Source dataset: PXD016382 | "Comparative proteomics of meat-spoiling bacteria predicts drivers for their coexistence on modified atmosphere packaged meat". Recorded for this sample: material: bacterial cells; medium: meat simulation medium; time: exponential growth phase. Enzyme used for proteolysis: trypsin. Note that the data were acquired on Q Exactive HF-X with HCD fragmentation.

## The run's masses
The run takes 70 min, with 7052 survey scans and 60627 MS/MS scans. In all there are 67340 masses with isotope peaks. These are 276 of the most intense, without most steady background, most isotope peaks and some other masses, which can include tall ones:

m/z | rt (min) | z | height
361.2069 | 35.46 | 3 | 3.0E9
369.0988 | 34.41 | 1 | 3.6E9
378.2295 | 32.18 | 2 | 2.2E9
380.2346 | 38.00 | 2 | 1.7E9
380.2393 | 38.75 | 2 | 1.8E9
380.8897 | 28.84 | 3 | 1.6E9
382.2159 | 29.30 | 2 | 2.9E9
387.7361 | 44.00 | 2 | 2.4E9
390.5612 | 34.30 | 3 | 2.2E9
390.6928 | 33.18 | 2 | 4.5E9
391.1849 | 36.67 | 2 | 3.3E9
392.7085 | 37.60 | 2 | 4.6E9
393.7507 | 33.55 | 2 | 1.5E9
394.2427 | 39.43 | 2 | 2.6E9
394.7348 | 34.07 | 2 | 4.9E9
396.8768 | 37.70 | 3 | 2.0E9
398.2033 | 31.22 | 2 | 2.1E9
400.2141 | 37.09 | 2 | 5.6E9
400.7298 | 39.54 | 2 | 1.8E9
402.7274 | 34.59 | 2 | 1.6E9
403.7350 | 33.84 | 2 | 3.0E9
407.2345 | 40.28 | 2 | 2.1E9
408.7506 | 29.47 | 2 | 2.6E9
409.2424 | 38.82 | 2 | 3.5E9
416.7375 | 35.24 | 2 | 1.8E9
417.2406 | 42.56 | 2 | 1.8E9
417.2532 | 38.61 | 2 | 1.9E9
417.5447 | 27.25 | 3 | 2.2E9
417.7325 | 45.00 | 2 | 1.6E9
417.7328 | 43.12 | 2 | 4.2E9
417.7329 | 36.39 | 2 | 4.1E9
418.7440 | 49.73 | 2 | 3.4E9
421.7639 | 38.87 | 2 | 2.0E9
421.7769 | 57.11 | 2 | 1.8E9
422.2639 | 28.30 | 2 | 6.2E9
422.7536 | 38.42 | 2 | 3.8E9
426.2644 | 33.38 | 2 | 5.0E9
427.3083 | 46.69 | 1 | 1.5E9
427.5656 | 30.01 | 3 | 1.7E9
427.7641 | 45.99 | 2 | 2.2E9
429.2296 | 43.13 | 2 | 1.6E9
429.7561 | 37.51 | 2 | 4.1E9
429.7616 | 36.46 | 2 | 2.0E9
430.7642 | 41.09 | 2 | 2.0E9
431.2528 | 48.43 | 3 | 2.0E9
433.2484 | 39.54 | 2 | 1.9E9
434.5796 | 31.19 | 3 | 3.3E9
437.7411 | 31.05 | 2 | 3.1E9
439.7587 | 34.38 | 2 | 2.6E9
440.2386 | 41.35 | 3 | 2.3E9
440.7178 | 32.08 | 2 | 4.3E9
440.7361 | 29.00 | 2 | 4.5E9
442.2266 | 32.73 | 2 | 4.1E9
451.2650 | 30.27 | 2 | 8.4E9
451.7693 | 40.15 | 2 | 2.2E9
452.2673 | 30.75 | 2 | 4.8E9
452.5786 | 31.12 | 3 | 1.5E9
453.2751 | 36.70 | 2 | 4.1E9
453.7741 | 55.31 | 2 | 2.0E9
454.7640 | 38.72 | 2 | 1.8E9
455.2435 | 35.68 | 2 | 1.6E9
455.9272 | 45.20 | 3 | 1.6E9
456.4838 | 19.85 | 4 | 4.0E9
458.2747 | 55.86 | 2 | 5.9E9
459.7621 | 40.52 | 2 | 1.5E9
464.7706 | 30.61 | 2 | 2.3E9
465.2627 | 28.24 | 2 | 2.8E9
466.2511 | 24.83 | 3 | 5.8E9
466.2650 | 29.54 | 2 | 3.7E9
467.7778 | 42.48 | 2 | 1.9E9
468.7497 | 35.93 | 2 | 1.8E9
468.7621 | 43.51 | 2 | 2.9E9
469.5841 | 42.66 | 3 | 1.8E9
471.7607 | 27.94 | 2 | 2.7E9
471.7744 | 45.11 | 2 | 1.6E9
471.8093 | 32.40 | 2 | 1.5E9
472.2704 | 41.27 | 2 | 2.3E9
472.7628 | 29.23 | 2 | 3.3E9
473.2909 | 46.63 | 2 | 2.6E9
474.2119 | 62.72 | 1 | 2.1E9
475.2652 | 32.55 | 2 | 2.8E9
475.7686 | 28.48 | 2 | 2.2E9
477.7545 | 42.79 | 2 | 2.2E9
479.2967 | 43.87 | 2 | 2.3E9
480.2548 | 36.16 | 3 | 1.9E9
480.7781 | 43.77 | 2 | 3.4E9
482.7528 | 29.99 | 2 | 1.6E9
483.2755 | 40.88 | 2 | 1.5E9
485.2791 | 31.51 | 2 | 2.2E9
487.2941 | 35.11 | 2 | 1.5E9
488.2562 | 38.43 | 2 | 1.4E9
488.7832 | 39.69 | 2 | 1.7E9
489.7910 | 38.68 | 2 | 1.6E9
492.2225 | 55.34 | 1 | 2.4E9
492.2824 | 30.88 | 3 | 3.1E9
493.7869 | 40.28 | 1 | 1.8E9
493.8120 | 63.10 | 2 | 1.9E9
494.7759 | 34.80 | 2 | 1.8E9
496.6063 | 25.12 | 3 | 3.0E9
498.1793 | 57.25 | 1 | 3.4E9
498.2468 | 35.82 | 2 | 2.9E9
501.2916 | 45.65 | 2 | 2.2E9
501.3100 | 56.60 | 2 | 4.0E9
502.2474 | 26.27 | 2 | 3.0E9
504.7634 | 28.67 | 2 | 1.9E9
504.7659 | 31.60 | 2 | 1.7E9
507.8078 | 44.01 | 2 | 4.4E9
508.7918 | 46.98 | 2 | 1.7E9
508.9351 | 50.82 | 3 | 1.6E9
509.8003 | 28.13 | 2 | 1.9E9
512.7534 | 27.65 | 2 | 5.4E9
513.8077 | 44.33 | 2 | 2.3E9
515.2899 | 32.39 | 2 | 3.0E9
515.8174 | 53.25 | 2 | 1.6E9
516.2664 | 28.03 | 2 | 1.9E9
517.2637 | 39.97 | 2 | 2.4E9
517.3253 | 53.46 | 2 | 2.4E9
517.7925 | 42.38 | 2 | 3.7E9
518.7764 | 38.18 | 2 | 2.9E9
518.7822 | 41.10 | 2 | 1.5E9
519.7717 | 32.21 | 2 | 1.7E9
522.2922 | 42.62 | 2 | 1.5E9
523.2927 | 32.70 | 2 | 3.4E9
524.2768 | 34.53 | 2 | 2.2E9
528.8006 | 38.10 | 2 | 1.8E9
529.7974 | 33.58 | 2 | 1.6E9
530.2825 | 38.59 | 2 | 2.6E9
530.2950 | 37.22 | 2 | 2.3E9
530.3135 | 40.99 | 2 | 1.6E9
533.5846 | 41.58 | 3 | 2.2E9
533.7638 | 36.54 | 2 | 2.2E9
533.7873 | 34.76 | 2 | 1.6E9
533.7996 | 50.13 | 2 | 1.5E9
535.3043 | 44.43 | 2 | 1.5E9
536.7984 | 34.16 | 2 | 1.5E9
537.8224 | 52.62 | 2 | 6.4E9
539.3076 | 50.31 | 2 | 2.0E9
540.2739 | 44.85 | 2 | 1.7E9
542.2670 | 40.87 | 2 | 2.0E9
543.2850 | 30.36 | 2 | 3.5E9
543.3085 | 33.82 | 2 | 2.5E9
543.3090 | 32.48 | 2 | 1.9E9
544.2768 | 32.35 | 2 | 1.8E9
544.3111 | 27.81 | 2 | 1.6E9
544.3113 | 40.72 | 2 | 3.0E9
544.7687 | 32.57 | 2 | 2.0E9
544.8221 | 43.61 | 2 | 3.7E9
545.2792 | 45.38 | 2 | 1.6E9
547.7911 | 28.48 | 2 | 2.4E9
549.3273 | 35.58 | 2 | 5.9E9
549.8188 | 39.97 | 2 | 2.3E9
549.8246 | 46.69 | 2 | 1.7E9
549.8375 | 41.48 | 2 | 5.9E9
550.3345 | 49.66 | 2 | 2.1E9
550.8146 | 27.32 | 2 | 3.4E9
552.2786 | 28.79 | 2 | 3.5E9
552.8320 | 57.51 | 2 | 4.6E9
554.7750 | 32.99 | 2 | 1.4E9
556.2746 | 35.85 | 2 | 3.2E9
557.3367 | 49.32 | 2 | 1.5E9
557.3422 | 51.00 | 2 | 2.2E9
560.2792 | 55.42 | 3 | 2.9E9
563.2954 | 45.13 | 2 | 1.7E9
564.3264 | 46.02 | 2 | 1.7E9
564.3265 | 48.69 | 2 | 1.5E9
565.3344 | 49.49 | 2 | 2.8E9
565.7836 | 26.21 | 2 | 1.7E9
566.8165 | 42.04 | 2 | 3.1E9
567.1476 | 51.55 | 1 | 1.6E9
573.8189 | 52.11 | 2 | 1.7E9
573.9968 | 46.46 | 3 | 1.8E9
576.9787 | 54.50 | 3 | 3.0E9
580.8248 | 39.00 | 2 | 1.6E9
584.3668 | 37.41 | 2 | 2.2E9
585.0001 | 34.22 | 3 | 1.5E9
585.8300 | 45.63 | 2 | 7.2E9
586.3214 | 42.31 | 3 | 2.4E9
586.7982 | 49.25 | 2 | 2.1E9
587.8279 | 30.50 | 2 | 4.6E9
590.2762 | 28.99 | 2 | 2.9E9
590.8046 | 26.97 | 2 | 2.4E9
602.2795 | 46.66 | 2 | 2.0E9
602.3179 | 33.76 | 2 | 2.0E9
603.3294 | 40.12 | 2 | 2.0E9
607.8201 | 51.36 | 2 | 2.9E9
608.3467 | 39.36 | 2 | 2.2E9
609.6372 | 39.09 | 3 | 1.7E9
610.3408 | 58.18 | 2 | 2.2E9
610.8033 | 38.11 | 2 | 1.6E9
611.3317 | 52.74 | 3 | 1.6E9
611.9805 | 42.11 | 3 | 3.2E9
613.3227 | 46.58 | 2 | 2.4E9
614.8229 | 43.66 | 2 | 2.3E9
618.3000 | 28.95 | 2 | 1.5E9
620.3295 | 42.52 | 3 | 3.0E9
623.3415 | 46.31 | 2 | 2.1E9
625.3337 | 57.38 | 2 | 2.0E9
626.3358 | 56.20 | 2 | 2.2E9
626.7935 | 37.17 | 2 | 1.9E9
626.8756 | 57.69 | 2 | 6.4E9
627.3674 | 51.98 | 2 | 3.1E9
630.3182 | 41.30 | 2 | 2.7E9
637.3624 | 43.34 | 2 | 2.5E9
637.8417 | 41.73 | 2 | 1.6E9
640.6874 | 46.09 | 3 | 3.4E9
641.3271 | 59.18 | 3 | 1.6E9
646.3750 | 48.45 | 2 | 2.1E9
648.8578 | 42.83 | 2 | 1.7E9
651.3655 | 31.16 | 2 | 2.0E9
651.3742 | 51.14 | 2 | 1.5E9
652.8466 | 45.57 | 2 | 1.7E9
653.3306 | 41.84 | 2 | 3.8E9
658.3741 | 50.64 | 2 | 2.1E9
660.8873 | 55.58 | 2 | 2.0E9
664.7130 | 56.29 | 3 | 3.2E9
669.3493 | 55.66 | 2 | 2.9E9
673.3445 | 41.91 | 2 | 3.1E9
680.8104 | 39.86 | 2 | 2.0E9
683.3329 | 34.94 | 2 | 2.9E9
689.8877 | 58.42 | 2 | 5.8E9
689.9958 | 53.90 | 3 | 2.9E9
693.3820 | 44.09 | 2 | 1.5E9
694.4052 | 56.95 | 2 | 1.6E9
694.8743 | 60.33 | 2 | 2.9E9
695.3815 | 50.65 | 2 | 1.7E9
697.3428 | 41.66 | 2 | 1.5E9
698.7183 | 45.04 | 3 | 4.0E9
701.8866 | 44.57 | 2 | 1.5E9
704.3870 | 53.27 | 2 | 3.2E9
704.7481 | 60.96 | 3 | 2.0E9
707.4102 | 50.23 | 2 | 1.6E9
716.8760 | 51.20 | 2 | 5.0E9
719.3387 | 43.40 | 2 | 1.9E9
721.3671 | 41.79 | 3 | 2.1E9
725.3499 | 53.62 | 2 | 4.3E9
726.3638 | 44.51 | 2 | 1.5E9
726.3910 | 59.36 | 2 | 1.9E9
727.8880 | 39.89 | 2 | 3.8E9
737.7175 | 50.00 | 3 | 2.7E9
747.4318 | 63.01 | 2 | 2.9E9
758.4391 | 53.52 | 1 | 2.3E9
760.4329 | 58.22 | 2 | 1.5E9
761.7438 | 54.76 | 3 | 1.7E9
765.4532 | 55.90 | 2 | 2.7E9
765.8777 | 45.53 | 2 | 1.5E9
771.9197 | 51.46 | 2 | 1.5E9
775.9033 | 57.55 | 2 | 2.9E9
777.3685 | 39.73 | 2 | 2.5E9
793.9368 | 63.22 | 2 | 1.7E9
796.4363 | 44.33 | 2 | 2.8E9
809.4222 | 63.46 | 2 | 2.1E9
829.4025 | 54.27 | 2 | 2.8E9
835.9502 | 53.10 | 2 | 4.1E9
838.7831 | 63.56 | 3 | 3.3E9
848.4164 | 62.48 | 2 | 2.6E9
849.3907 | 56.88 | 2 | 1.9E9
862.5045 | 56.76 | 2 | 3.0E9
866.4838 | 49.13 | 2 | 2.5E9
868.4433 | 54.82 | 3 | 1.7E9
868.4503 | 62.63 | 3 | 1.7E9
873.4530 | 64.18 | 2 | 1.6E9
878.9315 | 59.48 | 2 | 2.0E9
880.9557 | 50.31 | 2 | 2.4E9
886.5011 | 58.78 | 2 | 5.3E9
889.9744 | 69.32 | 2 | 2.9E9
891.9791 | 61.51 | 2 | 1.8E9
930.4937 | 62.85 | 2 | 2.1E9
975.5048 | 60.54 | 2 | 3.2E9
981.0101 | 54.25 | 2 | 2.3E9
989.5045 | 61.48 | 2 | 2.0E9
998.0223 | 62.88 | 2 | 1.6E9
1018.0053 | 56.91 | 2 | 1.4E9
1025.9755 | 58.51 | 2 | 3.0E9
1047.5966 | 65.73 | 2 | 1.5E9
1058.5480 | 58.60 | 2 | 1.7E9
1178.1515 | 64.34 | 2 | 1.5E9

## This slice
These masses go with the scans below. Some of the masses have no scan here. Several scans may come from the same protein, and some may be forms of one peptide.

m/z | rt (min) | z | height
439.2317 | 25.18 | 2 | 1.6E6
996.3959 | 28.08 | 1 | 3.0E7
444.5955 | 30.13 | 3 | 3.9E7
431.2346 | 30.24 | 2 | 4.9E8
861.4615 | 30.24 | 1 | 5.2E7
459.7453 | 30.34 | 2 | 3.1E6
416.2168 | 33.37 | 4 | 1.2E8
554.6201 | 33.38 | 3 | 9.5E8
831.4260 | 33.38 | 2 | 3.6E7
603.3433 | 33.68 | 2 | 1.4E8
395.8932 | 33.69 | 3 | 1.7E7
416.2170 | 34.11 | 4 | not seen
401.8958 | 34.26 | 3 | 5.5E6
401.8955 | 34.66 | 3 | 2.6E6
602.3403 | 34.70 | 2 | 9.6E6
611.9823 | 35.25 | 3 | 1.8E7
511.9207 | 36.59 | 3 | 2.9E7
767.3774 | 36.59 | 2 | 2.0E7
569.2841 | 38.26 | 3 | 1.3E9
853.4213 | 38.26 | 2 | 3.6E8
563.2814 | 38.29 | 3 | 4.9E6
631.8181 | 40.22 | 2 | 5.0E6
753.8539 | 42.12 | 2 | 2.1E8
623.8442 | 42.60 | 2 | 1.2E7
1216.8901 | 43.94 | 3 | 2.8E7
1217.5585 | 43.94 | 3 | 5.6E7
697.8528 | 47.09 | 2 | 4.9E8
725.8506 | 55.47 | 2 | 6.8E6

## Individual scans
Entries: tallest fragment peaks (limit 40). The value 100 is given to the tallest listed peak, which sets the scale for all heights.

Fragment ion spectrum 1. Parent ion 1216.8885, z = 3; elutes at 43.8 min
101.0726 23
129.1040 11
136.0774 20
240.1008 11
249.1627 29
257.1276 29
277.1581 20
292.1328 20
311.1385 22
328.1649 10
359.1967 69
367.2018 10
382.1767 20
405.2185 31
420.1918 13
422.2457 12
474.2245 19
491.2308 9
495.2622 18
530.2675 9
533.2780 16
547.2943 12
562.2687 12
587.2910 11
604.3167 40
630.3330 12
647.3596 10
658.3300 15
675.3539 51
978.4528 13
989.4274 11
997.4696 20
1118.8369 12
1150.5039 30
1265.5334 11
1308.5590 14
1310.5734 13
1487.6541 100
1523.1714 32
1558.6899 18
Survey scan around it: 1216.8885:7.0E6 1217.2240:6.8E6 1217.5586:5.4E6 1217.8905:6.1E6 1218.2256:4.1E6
Peaks accounted for: imm Q 101.0726, y1-H2O 129.1040, imm Y 136.0774, a2 249.1627, int QQ 257.1276, b2 277.1581, int YQ 292.1328, int QQA 328.1649, y3 359.1967, b3 405.2185, int YQQ 420.1918, y4 474.2245, int YQQA 491.2308, b4 533.2780, b5-NH3 587.2910, b5 604.3167, a6 647.3596, b6-NH3 658.3300, b6 675.3539, y8 978.4528, y18 2+ 989.4274, y10 1150.5039, y11 1265.5334, y25 2+ 1310.5734, y28 2+ 1487.6541, y29 2+ 1523.1714, y30 2+ 1558.6899
Possible sequences:
  LYQQAAPQEGAEGEAKPADDNTVDGDFEEVDPDK: strong
From: Chaperone protein DnaK (dnaK, A0AB35FWL2)

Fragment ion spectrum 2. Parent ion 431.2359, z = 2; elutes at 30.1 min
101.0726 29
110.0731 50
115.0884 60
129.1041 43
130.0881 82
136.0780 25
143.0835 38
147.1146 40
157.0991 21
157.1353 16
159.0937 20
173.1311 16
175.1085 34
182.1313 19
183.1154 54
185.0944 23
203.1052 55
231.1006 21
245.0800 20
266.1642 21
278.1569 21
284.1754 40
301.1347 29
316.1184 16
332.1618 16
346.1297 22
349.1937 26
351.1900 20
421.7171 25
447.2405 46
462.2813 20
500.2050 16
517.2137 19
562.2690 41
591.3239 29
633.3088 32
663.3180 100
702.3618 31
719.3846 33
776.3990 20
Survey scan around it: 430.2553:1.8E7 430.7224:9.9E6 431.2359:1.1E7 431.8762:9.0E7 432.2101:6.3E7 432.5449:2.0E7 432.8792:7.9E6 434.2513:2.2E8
Peaks accounted for: imm Q 101.0726, a2 115.0884, y1-H2O 129.1041, y1-NH3 130.0881, b2 143.0835, y1 147.1146, y2 278.1569, y3 349.1937, y6-H2O 2+ 351.1900, y4 462.2813, y5 591.3239, y6-NH3 702.3618, y6 719.3846
Possible sequences:
  AAQELAMK: very strong
From: Chaperone protein DnaK (dnaK, A0AB35FWL2)
Looks chimeric with: TTEDAITDYHK (3+, m/z 431.88): b2 203.1052, y2 284.1754, y3 447.2405, y4 562.2690, y5 663.3180, y6 776.3990

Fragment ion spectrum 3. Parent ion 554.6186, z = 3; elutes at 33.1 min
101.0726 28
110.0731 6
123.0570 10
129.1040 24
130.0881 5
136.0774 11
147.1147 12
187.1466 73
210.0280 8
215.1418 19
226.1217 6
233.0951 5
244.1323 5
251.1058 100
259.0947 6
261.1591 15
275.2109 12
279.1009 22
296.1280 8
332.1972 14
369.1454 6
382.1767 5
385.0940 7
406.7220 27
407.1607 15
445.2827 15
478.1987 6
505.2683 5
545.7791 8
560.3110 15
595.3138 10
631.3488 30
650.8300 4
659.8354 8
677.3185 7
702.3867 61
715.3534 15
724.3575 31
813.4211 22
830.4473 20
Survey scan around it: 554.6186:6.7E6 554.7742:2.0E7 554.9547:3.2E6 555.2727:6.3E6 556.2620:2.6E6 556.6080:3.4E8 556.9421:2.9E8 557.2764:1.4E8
Peaks accounted for: y1-H2O 129.1040, y1-NH3 130.0881, y1 147.1147, a2 187.1466, b2 215.1418, y4-H2O 2+ 244.1323, y2 275.2109, y4 505.2683, y10 2+ 545.7791, y11 2+ 595.3138, y12-H2O 2+ 650.8300, y12 2+ 659.8354, y6 677.3185, y13-H2O 2+ 715.3534, y13 2+ 724.3575
Possible sequences:
  TLEEVGDKLGDDDKK: very strong
From: Chaperone protein DnaK (dnaK, A0AB35FWL2)
Looks chimeric with: DYQAADLANK (2+, m/z 554.77): y2 261.1591, b2 279.1009, y3 332.1972, b3 407.1607, y4 445.2827, b4 478.1987, y5 560.3110, y6 631.3488, y7 702.3867, y8 830.4473

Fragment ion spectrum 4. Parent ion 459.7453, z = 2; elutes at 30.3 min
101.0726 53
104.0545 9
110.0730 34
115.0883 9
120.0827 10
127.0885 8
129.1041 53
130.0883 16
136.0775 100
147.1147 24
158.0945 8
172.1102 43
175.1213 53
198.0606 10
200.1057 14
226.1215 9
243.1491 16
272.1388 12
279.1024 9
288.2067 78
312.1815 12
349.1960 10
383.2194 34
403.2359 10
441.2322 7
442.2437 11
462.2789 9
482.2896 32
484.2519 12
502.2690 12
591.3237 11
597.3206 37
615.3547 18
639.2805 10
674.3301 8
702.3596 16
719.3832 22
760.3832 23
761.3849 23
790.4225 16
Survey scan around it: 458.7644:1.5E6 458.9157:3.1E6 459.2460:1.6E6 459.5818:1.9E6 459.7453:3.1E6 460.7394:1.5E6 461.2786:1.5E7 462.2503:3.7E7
Compared with scan 2, the neutral mass is about 57.02 Da heavier. Recurring here: that scan's y1, y3, y4, y5 and y6. Shifted by that mass: that scan's b2 to 200.1057.
Peaks accounted for: a1 101.0726, imm M 104.0545, y1-H2O 129.1041, y1-NH3 130.0883, y1 147.1147, a2 172.1102, b2 200.1057, y3 349.1960, y4 462.2789, y5 591.3237, y6-NH3 702.3596, y6 719.3832, y7 790.4225
Possible sequences:
  (cam)-AAQELAMK: strong
From: Chaperone protein DnaK (dnaK, A0AB35FWL2)

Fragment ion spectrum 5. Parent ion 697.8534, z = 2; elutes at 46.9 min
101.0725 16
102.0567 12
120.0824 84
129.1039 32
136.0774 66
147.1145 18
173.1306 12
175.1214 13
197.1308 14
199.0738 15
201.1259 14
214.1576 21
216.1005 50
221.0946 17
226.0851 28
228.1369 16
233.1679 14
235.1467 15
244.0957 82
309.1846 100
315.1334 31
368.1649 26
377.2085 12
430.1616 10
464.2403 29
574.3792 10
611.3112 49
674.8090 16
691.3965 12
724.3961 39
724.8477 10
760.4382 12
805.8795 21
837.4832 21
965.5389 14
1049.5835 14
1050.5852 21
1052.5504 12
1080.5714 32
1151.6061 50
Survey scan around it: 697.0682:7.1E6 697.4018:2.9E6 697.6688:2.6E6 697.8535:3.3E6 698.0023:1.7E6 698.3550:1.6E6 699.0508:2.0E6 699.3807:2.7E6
Peaks accounted for: imm Q 101.0725, imm E 102.0567, imm F 120.0824, y1-H2O 129.1039, y1 147.1145, a2 216.1005, b2-H2O 226.0851, b2 244.0957, b3 315.1334, y3 377.2085, b4 430.1616, y4 464.2403, y5 611.3112, y6 724.3961, y7 837.4832, y8 965.5389, y9 1080.5714, y10 1151.6061
Possible sequences:
  NEADQLIFSTEK: very strong
From: Chaperone protein DnaK (dnaK, A0AB35FWL2)

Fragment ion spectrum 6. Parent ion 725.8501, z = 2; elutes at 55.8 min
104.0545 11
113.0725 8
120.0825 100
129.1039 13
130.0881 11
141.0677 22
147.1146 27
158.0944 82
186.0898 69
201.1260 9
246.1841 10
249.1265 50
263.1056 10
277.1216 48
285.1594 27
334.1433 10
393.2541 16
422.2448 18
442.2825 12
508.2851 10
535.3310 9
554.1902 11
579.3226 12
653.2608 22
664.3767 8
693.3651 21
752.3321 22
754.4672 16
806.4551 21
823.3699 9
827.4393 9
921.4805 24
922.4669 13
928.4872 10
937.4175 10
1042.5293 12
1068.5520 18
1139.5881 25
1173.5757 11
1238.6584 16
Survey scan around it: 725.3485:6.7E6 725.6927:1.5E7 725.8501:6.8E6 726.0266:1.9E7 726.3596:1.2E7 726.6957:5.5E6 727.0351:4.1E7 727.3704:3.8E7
Peaks accounted for: nothing assigned
Possible sequences: no confident match

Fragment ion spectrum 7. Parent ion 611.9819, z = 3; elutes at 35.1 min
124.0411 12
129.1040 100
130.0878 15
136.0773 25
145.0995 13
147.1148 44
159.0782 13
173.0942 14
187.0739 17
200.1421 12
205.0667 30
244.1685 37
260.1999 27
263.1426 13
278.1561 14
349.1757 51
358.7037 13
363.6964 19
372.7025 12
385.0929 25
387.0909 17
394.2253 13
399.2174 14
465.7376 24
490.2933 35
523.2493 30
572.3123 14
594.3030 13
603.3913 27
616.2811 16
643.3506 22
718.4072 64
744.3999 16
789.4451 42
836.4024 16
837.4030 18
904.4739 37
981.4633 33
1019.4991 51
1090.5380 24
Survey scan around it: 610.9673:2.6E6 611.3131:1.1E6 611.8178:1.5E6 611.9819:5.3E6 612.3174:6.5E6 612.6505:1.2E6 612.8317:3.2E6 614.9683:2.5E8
Peaks accounted for: y1-H2O 129.1040, y1-NH3 130.0878, int AT-CO 145.0995, y1 147.1148, int DA-CO 159.0782, int AT 173.0942, int DA 187.0739, b2 200.1421, y2 260.1999, b7-H2O 2+ 363.6964, b7 2+ 372.7025, b8-H2O 2+ 399.2174, b9 2+ 465.7376, y4 490.2933, b10 2+ 523.2493, b5 572.3123, b12 2+ 616.2811, b6 643.3506, y6 718.4072, b7 744.3999, y7 789.4451, y8 904.4739, y9 1019.4991, y10 1090.5380
Possible sequences:
  KAKEDATADDADLTELK: very strong
From: Chaperone protein DnaK (dnaK, A0AB35FWL2)

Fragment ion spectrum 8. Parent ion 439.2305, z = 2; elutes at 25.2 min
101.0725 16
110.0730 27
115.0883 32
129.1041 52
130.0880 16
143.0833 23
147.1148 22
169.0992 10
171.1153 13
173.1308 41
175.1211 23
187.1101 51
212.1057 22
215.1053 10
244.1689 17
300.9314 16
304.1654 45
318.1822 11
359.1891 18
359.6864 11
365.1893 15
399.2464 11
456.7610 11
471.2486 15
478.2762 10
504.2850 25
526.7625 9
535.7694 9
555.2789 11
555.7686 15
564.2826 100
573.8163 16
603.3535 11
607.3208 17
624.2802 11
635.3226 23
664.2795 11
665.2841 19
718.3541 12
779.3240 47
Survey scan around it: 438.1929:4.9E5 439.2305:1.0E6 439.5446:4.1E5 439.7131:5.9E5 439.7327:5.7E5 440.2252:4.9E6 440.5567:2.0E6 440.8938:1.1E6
Relative to scan 2, this peptide measures about 15.99 Da heavier. Shared peaks include that scan's b2 and y1. Shifted by that mass: that scan's y3 to 365.1893, y4 to 478.2762, y5 to 607.3208.
Peaks accounted for: imm Q 101.0725, a2 115.0883, y1-H2O 129.1041, y1-NH3 130.0880, b2 143.0833, y1 147.1148, y5 2+ 304.1654, y6-H2O 2+ 359.1891, y3 365.1893, y4 478.2762, y5 607.3208, y6-NH3 718.3541
Possible sequences:
  AAQELAM(ox)K: very strong
From: Chaperone protein DnaK (dnaK, A0AB35FWL2)

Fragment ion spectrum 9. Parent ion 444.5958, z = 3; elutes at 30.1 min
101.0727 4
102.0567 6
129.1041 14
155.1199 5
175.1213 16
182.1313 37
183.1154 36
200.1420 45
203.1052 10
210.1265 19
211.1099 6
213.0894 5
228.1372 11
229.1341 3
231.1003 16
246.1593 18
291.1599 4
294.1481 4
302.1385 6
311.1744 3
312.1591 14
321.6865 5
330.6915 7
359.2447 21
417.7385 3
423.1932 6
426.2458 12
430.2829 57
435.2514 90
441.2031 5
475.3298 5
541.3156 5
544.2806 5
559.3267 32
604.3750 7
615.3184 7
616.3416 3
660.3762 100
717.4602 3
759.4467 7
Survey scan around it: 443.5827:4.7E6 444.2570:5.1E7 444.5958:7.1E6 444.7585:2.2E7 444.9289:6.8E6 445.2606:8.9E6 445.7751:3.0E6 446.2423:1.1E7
Peaks accounted for: imm Q 101.0727, imm E 102.0567, y1-H2O 129.1041, b2-H2O 182.1313, b2-NH3 183.1154, b2 200.1420, y4 475.3298, b5 544.2806, y5 604.3750, b6 615.3184, y6 717.4602
Possible sequences:
  KATQDALESLKK: strong
From: Chaperone protein DnaK (dnaK, A0AB35FWL2)

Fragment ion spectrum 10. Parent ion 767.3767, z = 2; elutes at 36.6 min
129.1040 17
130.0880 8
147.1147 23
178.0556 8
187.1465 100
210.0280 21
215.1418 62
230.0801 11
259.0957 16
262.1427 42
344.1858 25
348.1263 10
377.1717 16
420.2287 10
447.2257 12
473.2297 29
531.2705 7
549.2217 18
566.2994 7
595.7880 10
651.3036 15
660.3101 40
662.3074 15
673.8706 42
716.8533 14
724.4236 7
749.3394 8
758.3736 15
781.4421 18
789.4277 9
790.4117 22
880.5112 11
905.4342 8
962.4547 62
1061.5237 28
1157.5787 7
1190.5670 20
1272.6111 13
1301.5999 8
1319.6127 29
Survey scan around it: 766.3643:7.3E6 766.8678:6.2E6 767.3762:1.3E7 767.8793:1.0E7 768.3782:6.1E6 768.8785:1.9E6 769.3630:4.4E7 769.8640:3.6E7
Against scan 3, this peptide measures about 128.10 Da lighter. Shared peaks include that scan's b2 and y1. Shifted by that mass, divided by the ion's charge: that scan's y4 to 377.1717 (y3 here), y6 to 549.2217 (y5 here), y11 2+ to 531.2705 (y10 2+ here), y12 2+ to 595.7880 (y11 2+ here), y13 2+ to 660.3101 (y12 2+ here).
Peaks accounted for: y1-H2O 129.1040, y1-NH3 130.0880, y1 147.1147, a2 187.1465, b2 215.1418, int EE 259.0957, y2 262.1427, b3 344.1858, y3 377.1717, b4 473.2297, y10 2+ 531.2705, y5 549.2217, y11 2+ 595.7880, y12-H2O 2+ 651.3036, y12 2+ 660.3101, y6 662.3074, y13 2+ 716.8533, parent-H2O 2+ 758.3736, y7 790.4117, y8 905.4342, y9 962.4547, y10 1061.5237, b11 1157.5787, y11 1190.5670, b12 1272.6111, y12-H2O 1301.5999, y12 1319.6127
Possible sequences:
  TLEEVGDKLGDDDK: very strong
From: Chaperone protein DnaK (dnaK, A0AB35FWL2)

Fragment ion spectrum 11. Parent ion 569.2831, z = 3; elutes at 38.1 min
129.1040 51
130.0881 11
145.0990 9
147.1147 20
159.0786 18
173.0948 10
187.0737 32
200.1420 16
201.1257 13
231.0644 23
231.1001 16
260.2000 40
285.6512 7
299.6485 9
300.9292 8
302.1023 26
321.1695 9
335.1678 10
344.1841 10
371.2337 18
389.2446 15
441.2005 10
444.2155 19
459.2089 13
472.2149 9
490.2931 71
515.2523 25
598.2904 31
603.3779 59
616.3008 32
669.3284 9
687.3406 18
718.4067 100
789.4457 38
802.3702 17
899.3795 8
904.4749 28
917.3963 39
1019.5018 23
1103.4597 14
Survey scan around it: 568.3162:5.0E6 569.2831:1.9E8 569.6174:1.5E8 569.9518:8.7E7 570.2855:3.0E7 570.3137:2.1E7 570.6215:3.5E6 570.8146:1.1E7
Compared with scan 7, the neutral mass is about 128.10 Da lighter. Recurring here: scan 7's y1, y2, y4, y6, y7, y8 and y9. Shifted by that mass: that scan's b5 to 444.2155 (b4 here), b6 to 515.2523 (b5 here), b7 to 616.3008 (b6 here).
Peaks accounted for: y1-H2O 129.1040, y1-NH3 130.0881, int AT-CO 145.0990, y1 147.1147, int DA-CO 159.0786, int AT 173.0948, int DA 187.0737, b2 200.1420, int DD 231.0644, int TE 231.1001, y2 260.2000, b6-H2O 2+ 299.6485, int ADD 302.1023, b7-H2O 2+ 335.1678, int LTE 344.1841, y3-H2O 371.2337, y3 389.2446, b4 444.2155, y4 490.2931, b5 515.2523, b6-H2O 598.2904, y5 603.3779, b6 616.3008, b7-H2O 669.3284, b7 687.3406, y6 718.4067, y7 789.4457, b8 802.3702, b9-H2O 899.3795, y8 904.4749, b9 917.3963, y9 1019.5018, b11 1103.4597
Possible sequences:
  AKEDATADDADLTELK: very strong
From: Chaperone protein DnaK (dnaK, A0AB35FWL2)

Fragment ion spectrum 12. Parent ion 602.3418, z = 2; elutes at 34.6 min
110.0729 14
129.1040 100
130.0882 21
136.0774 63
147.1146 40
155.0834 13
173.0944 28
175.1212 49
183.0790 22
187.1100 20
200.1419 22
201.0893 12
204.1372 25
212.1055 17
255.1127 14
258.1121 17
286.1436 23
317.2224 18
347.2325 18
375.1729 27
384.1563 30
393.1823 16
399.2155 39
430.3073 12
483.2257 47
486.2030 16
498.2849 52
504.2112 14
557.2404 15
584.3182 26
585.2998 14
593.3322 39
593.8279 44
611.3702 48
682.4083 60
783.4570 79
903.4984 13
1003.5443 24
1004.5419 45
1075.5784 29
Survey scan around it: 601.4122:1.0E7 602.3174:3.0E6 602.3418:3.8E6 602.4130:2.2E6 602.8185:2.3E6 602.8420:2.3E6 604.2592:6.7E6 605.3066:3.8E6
Peaks accounted for: y1-H2O 129.1040, y1-NH3 130.0882, y1 147.1146, b2 200.1419, y3 347.2325, parent-H2O 2+ 593.3322, parent-NH3 2+ 593.8279, y8 903.4984, y9 1004.5419, y10 1075.5784
Possible sequences:
  KATQDALESLK: strong
From: Chaperone protein DnaK (dnaK, A0AB35FWL2)
Looks chimeric with: EAGYTAIVSHR (2+, m/z 602.31): y1 175.1212, b2 201.0893, b3 258.1121, y3 399.2155, y4 498.2849, y5 611.3702, y6 682.4083, y7 783.4570, y9 1003.5443

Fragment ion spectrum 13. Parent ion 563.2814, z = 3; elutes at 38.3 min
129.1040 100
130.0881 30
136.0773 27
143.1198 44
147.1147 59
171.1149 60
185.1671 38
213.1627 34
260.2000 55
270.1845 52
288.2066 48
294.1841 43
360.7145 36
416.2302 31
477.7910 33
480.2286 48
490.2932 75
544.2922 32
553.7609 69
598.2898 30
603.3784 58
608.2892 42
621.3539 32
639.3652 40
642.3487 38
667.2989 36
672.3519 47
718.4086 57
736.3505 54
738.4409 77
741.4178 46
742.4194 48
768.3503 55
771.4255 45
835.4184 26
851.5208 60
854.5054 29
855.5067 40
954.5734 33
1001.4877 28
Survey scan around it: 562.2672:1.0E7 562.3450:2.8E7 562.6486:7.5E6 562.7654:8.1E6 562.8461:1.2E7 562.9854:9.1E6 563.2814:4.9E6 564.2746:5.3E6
Peaks accounted for: nothing assigned
Possible sequences: unknown

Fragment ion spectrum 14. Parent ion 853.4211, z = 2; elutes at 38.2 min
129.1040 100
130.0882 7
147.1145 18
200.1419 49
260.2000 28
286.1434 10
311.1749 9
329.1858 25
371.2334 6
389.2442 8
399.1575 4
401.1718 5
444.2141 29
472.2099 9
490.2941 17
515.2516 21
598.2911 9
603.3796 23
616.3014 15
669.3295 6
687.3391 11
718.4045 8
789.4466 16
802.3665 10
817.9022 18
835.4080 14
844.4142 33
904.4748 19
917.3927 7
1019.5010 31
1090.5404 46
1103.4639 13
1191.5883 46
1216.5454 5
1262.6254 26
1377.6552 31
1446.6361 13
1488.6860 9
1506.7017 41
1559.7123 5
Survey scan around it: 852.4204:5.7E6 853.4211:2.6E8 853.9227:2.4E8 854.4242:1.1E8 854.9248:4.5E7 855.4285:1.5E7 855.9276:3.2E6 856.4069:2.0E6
The same neutral mass as scan 11, in a different charge state and at about the same time. Shared peaks include that scan's y2, y3, y4, y5, y6, y7, y8 and y9.
Peaks accounted for: y1-H2O 129.1040, y1-NH3 130.0882, y1 147.1145, b2 200.1419, y2 260.2000, b3-H2O 311.1749, b3 329.1858, y3-H2O 371.2334, y3 389.2442, b4 444.2141, y4 490.2941, b5 515.2516, b6-H2O 598.2911, y5 603.3796, b6 616.3014, b7-H2O 669.3295, b7 687.3391, y6 718.4045, y7 789.4466, b8 802.3665, y15 2+ 817.9022, parent-H2O 2+ 844.4142, y8 904.4748, b9 917.3927, y9 1019.5010, y10 1090.5404, b11 1103.4639, y11 1191.5883, b12 1216.5454, y12 1262.6254, y13 1377.6552, b14 1446.6361, y14-H2O 1488.6860, y14 1506.7017, b15 1559.7123
Possible sequences:
  AKEDATADDADLTELK: very strong
From: Chaperone protein DnaK (dnaK, A0AB35FWL2)

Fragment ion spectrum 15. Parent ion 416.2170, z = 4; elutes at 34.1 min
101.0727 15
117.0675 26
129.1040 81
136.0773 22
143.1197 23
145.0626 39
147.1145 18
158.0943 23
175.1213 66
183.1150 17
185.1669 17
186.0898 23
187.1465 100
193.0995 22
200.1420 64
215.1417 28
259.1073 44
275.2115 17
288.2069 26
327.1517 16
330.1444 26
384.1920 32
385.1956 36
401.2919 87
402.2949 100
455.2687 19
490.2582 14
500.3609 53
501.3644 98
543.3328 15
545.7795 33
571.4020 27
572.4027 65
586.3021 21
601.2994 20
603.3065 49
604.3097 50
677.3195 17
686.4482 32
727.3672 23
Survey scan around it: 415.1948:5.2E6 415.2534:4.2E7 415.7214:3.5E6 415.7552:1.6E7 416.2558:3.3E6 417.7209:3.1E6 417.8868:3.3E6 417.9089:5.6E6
The same neutral mass as scan 3, in a different charge state. The peaks in common include that scan's b2, y1, y2, y6 and y10 2+.
Peaks accounted for: y1-H2O 129.1040, y1 147.1145, a2 187.1465, b2 215.1417, y2 275.2115, y10 2+ 545.7795, y6 677.3195
Possible sequences:
  TLEEVGDKLGDDDKK: strong
From: Chaperone protein DnaK (dnaK, A0AB35FWL2)
Looks chimeric with: SGNAVILR (2+, m/z 415.25): b2 145.0626, y1 175.1213, b3 259.1073, y2 288.2069, b4 330.1444, y3 401.2919, y4 500.3609, y5 571.4020

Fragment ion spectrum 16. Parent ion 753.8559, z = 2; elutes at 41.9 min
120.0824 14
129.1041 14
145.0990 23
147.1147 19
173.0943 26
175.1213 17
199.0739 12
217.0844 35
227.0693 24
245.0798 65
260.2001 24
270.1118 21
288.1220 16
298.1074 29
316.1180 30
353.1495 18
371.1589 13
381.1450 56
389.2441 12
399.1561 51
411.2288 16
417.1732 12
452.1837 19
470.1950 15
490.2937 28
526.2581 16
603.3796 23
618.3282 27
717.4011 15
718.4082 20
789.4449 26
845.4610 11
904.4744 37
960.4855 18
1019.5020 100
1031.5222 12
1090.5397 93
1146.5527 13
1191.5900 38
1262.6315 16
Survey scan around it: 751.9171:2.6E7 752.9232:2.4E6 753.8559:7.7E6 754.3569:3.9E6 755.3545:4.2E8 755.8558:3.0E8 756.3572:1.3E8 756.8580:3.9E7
Compared with scan 11, the neutral mass is about 199.13 Da lighter. Shared peaks include scan 11's y2, y3, y4, y5, y6, y7, y8 and y9. Shifted by that mass: scan 11's b4 to 245.0798 (b2 here), b5 to 316.1180 (b3 here).
Peaks accounted for: y1-H2O 129.1041, int AT-CO 145.0990, y1 147.1147, int AT 173.0943, a2 217.0844, b2-H2O 227.0693, b2 245.0798, y2 260.2001, a3 288.1220, b3-H2O 298.1074, b3 316.1180, y3 389.2441, b4-H2O 399.1561, b5-H2O 470.1950, y4 490.2937, y5 603.3796, y6 718.4082, y7 789.4449, y8 904.4744, y9 1019.5020, y10 1090.5397, y11 1191.5900, y12 1262.6315
Possible sequences:
  EDATADDADLTELK: very strong
From: Chaperone protein DnaK (dnaK, A0AB35FWL2)

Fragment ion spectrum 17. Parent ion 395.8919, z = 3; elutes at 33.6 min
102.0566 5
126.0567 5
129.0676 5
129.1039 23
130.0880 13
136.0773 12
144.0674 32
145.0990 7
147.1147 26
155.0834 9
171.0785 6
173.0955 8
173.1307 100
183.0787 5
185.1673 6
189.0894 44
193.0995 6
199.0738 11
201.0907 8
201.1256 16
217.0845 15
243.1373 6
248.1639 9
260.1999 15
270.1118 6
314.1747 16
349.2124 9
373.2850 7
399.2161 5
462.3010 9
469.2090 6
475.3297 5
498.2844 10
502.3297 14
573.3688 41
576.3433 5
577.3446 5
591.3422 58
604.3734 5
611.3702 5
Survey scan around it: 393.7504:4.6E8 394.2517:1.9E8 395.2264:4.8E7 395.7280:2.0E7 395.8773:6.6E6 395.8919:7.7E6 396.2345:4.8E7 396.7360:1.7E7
Peaks accounted for: imm E 102.0566, y1-H2O 129.1039, y1-NH3 130.0880, a2 145.0990, y1 147.1147, b2-H2O 155.0834, b2 173.0955, b5 469.2090, y4 475.3297, y9-H2O 2+ 498.2844, y5 604.3734
Possible sequences:
  ATQD(-h2o)ALESLKK: very weak
  AT(-h2o)QDALESLKK: very weak
Positional isomers that this scan does not fully resolve.
From: Chaperone protein DnaK (dnaK, A0AB35FWL2), if the peptide is right

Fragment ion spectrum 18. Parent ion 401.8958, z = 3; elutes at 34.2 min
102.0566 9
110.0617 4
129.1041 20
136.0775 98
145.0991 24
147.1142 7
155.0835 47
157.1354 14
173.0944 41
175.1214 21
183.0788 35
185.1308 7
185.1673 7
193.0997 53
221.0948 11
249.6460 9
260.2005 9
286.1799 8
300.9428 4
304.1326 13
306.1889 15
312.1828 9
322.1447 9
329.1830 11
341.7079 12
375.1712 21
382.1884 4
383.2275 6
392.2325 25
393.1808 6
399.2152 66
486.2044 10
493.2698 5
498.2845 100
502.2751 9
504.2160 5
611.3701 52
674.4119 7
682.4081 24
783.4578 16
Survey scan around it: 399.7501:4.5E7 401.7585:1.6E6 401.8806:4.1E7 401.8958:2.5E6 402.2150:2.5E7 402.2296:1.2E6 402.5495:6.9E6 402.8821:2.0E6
Peaks accounted for: imm E 102.0566, a2 145.0991, y1 147.1142, b2-H2O 155.0835, b2 173.0944
Possible sequences:
  ATQDALESLKK: weak
From: Chaperone protein DnaK (dnaK, A0AB35FWL2), if the peptide is right

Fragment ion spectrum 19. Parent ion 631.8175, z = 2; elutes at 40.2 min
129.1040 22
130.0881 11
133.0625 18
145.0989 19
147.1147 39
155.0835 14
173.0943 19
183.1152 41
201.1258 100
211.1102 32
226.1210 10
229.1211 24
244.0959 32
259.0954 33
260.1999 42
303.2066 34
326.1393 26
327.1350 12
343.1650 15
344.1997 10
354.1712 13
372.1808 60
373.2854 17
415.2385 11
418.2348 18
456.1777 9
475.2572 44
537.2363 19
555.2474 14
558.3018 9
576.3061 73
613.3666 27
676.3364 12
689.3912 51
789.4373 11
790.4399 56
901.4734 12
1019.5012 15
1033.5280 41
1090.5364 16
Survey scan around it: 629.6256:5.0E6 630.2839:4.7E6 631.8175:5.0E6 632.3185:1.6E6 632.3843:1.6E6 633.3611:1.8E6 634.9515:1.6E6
Compared with scan 16, the neutral mass is about 244.08 Da lighter. Recurring here: scan 16's y1, y2, y7, y9 and y10.
Peaks accounted for: y1-H2O 129.1040, y1-NH3 130.0881, a2 145.0989, y1 147.1147, b2-H2O 155.0835, b2 173.0943, b3-H2O 226.1210, y2 260.1999, b5-H2O 456.1777, y7 789.4373, y9 1019.5012, y10 1090.5364
Possible sequences:
  ATADDADLTELK: strong
From: Chaperone protein DnaK (dnaK, A0AB35FWL2)

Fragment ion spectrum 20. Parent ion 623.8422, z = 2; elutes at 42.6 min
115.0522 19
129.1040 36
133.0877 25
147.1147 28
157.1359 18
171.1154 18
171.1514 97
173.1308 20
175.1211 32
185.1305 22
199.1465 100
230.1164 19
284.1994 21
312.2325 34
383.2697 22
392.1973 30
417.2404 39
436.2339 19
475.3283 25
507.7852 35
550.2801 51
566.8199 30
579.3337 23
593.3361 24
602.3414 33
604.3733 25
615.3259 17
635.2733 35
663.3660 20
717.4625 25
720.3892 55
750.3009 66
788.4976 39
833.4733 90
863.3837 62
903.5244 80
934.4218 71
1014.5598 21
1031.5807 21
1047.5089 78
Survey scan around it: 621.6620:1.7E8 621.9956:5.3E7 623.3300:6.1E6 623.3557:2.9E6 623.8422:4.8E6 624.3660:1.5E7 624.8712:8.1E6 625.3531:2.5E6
Against scan 9, the neutral mass is about 85.10 Da lighter. Shared peaks include scan 9's y4, y5 and y6.
Peaks accounted for: b1 115.0522, y1-H2O 129.1040, y1 147.1147, y4 475.3283, y9-NH3 2+ 507.7852, y10 2+ 566.8199, y5 604.3733, parent-NH3 2+ 615.3259, y6 717.4625, y7 788.4976, y8 903.5244, y9-NH3 1014.5598, y9 1031.5807
Possible sequences:
  (carb)-ATQDALESLKK: moderate
From: Chaperone protein DnaK (dnaK, A0AB35FWL2), if the peptide is right

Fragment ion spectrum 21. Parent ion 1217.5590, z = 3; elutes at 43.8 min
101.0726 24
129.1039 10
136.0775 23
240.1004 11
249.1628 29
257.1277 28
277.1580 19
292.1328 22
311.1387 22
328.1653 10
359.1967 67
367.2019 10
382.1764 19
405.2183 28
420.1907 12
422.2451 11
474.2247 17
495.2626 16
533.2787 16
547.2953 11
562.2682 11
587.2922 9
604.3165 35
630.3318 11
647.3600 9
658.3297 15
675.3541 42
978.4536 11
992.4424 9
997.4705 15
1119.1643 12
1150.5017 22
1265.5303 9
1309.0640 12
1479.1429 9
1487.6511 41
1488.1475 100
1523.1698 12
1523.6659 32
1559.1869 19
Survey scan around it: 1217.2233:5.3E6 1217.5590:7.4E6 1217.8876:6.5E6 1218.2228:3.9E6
Peaks accounted for: imm Q 101.0726, y1-H2O 129.1039, imm Y 136.0775, a2 249.1628, int QQ 257.1277, b2 277.1580, int YQ 292.1328, int QQA 328.1653, y3 359.1967, b3 405.2183, int YQQ 420.1907, y4 474.2247, b4 533.2787, b5-NH3 587.2922, b5 604.3165, a6 647.3600, b6-NH3 658.3297, b6 675.3541, y8 978.4536, y10 1150.5017, y11 1265.5303, y28-H2O 2+ 1479.1429, y28 2+ 1488.1475, y29 2+ 1523.6659, y30 2+ 1559.1869
Possible sequences:
  LYQQAAPQEGAEGEAKPADDN(deam)TVDGDFEEVDPDK picked at isotope +1: weak
  LYQQAAPQEGAEGEAKPADDNTVDGDFEEVDPDK picked at isotope +2: very weak
  LYQQAAPQ(deam)EGAEGEAKPADDNTVDGDFEEVDPDK picked at isotope +1: very weak
A deamidated peptide is hard to tell from a heavier isotope of the unmodified one.
From: Chaperone protein DnaK (dnaK, A0AB35FWL2)

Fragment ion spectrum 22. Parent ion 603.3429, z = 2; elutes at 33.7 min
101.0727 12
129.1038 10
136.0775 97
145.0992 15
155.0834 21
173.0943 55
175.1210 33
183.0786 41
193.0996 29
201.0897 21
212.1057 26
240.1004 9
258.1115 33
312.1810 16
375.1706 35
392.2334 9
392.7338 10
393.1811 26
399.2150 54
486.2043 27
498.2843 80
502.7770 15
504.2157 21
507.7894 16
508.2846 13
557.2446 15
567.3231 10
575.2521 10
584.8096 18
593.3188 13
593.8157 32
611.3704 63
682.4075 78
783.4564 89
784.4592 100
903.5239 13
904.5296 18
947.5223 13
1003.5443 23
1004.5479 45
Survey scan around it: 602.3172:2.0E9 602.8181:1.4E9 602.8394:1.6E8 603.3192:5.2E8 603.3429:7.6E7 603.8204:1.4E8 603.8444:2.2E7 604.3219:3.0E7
Peaks accounted for: y1-H2O 129.1038, a2 145.0992, b2-H2O 155.0834, b2 173.0943, parent-H2O 2+ 593.3188, parent-NH3 2+ 593.8157, y8 903.5239, y8 13C 904.5296
Possible sequences:
  ATQDALESLKK picked at isotope +2: very weak
From: Chaperone protein DnaK (dnaK, A0AB35FWL2), if the peptide is right

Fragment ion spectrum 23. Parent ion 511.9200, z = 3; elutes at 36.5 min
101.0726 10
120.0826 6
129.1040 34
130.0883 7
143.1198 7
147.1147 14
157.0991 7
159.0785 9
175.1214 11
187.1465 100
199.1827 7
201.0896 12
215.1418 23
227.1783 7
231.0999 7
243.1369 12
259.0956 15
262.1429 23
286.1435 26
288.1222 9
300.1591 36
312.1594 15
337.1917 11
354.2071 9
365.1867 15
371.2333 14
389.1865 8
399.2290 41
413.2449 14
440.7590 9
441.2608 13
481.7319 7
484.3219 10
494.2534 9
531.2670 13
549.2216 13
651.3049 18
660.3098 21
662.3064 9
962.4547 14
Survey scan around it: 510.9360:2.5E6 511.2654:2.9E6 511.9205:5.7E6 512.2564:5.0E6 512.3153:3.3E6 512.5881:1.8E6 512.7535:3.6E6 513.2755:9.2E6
Same neutral mass as scan 10, at another charge and at about the same time. The peaks in common include scan 10's b2, y1, y2, y5, y6, y9, y10 2+ and y12 2+.
Peaks accounted for: y1-H2O 129.1040, y1-NH3 130.0883, y1 147.1147, int VG 157.0991, a2 187.1465, b2 215.1418, int EE-CO 231.0999, int LE 243.1369, int EE 259.0956, y2 262.1429, int EVG 286.1435, y9 2+ 481.7319, y10 2+ 531.2670, y5 549.2216, y12-H2O 2+ 651.3049, y12 2+ 660.3098, y6 662.3064, y9 962.4547
Possible sequences:
  TLEEVGDKLGDDDK: very strong
From: Chaperone protein DnaK (dnaK, A0AB35FWL2)

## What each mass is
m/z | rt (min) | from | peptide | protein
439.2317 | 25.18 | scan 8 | AAQELAM(ox)K | dnaK
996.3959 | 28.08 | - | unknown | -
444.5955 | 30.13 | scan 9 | KATQDALESLKK | dnaK
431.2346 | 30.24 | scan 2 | AAQELAMK | dnaK
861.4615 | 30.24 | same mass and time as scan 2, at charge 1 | AAQELAMK | dnaK
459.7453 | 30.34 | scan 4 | (cam)-AAQELAMK | dnaK
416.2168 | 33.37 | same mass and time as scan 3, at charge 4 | TLEEVGDKLGDDDKK | dnaK
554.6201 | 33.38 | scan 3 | TLEEVGDKLGDDDKK | dnaK
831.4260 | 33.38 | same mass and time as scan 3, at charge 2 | TLEEVGDKLGDDDKK | dnaK
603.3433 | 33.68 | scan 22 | ATQDALESLKK picked at isotope +2 (only a guess) | dnaK, if the peptide is right
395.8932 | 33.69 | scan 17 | ATQD(-h2o)ALESLKK (only a guess) | dnaK, if the peptide is right
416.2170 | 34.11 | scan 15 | TLEEVGDKLGDDDKK | dnaK
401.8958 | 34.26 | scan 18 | ATQDALESLKK (uncertain) | dnaK, if the peptide is right
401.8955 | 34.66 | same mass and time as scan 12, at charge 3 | KATQDALESLK | dnaK
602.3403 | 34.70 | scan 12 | KATQDALESLK | dnaK
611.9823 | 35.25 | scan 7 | KAKEDATADDADLTELK | dnaK
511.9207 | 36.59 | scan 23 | TLEEVGDKLGDDDK | dnaK
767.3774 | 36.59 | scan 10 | TLEEVGDKLGDDDK | dnaK
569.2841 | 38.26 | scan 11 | AKEDATADDADLTELK | dnaK
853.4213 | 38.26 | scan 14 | AKEDATADDADLTELK | dnaK
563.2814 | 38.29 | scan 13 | unknown | -
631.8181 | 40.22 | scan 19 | ATADDADLTELK | dnaK
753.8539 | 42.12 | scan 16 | EDATADDADLTELK | dnaK
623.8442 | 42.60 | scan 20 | (carb)-ATQDALESLKK (uncertain) | dnaK, if the peptide is right
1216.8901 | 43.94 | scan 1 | LYQQAAPQEGAEGEAKPADDNTVDGDFEEVDPDK | dnaK
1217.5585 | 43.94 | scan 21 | LYQQAAPQEGAEGEAKPADDN(deam)TVDGDFEEVDPDK picked at isotope +1 (uncertain) | dnaK
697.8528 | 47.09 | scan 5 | NEADQLIFSTEK | dnaK
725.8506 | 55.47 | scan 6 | unknown | -

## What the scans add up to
- Scans 1, 2, 3, 4, 5, 7, 8, 9, 10, 11, 12, 14, 15, 16, 19, 21 and 23: 11 peptides of Chaperone protein DnaK (dnaK, A0AB35FWL2). These scans cover residues 508-561 and 570-611 of its 614 residues. Scans 17, 18, 20 and 22 may belong here too.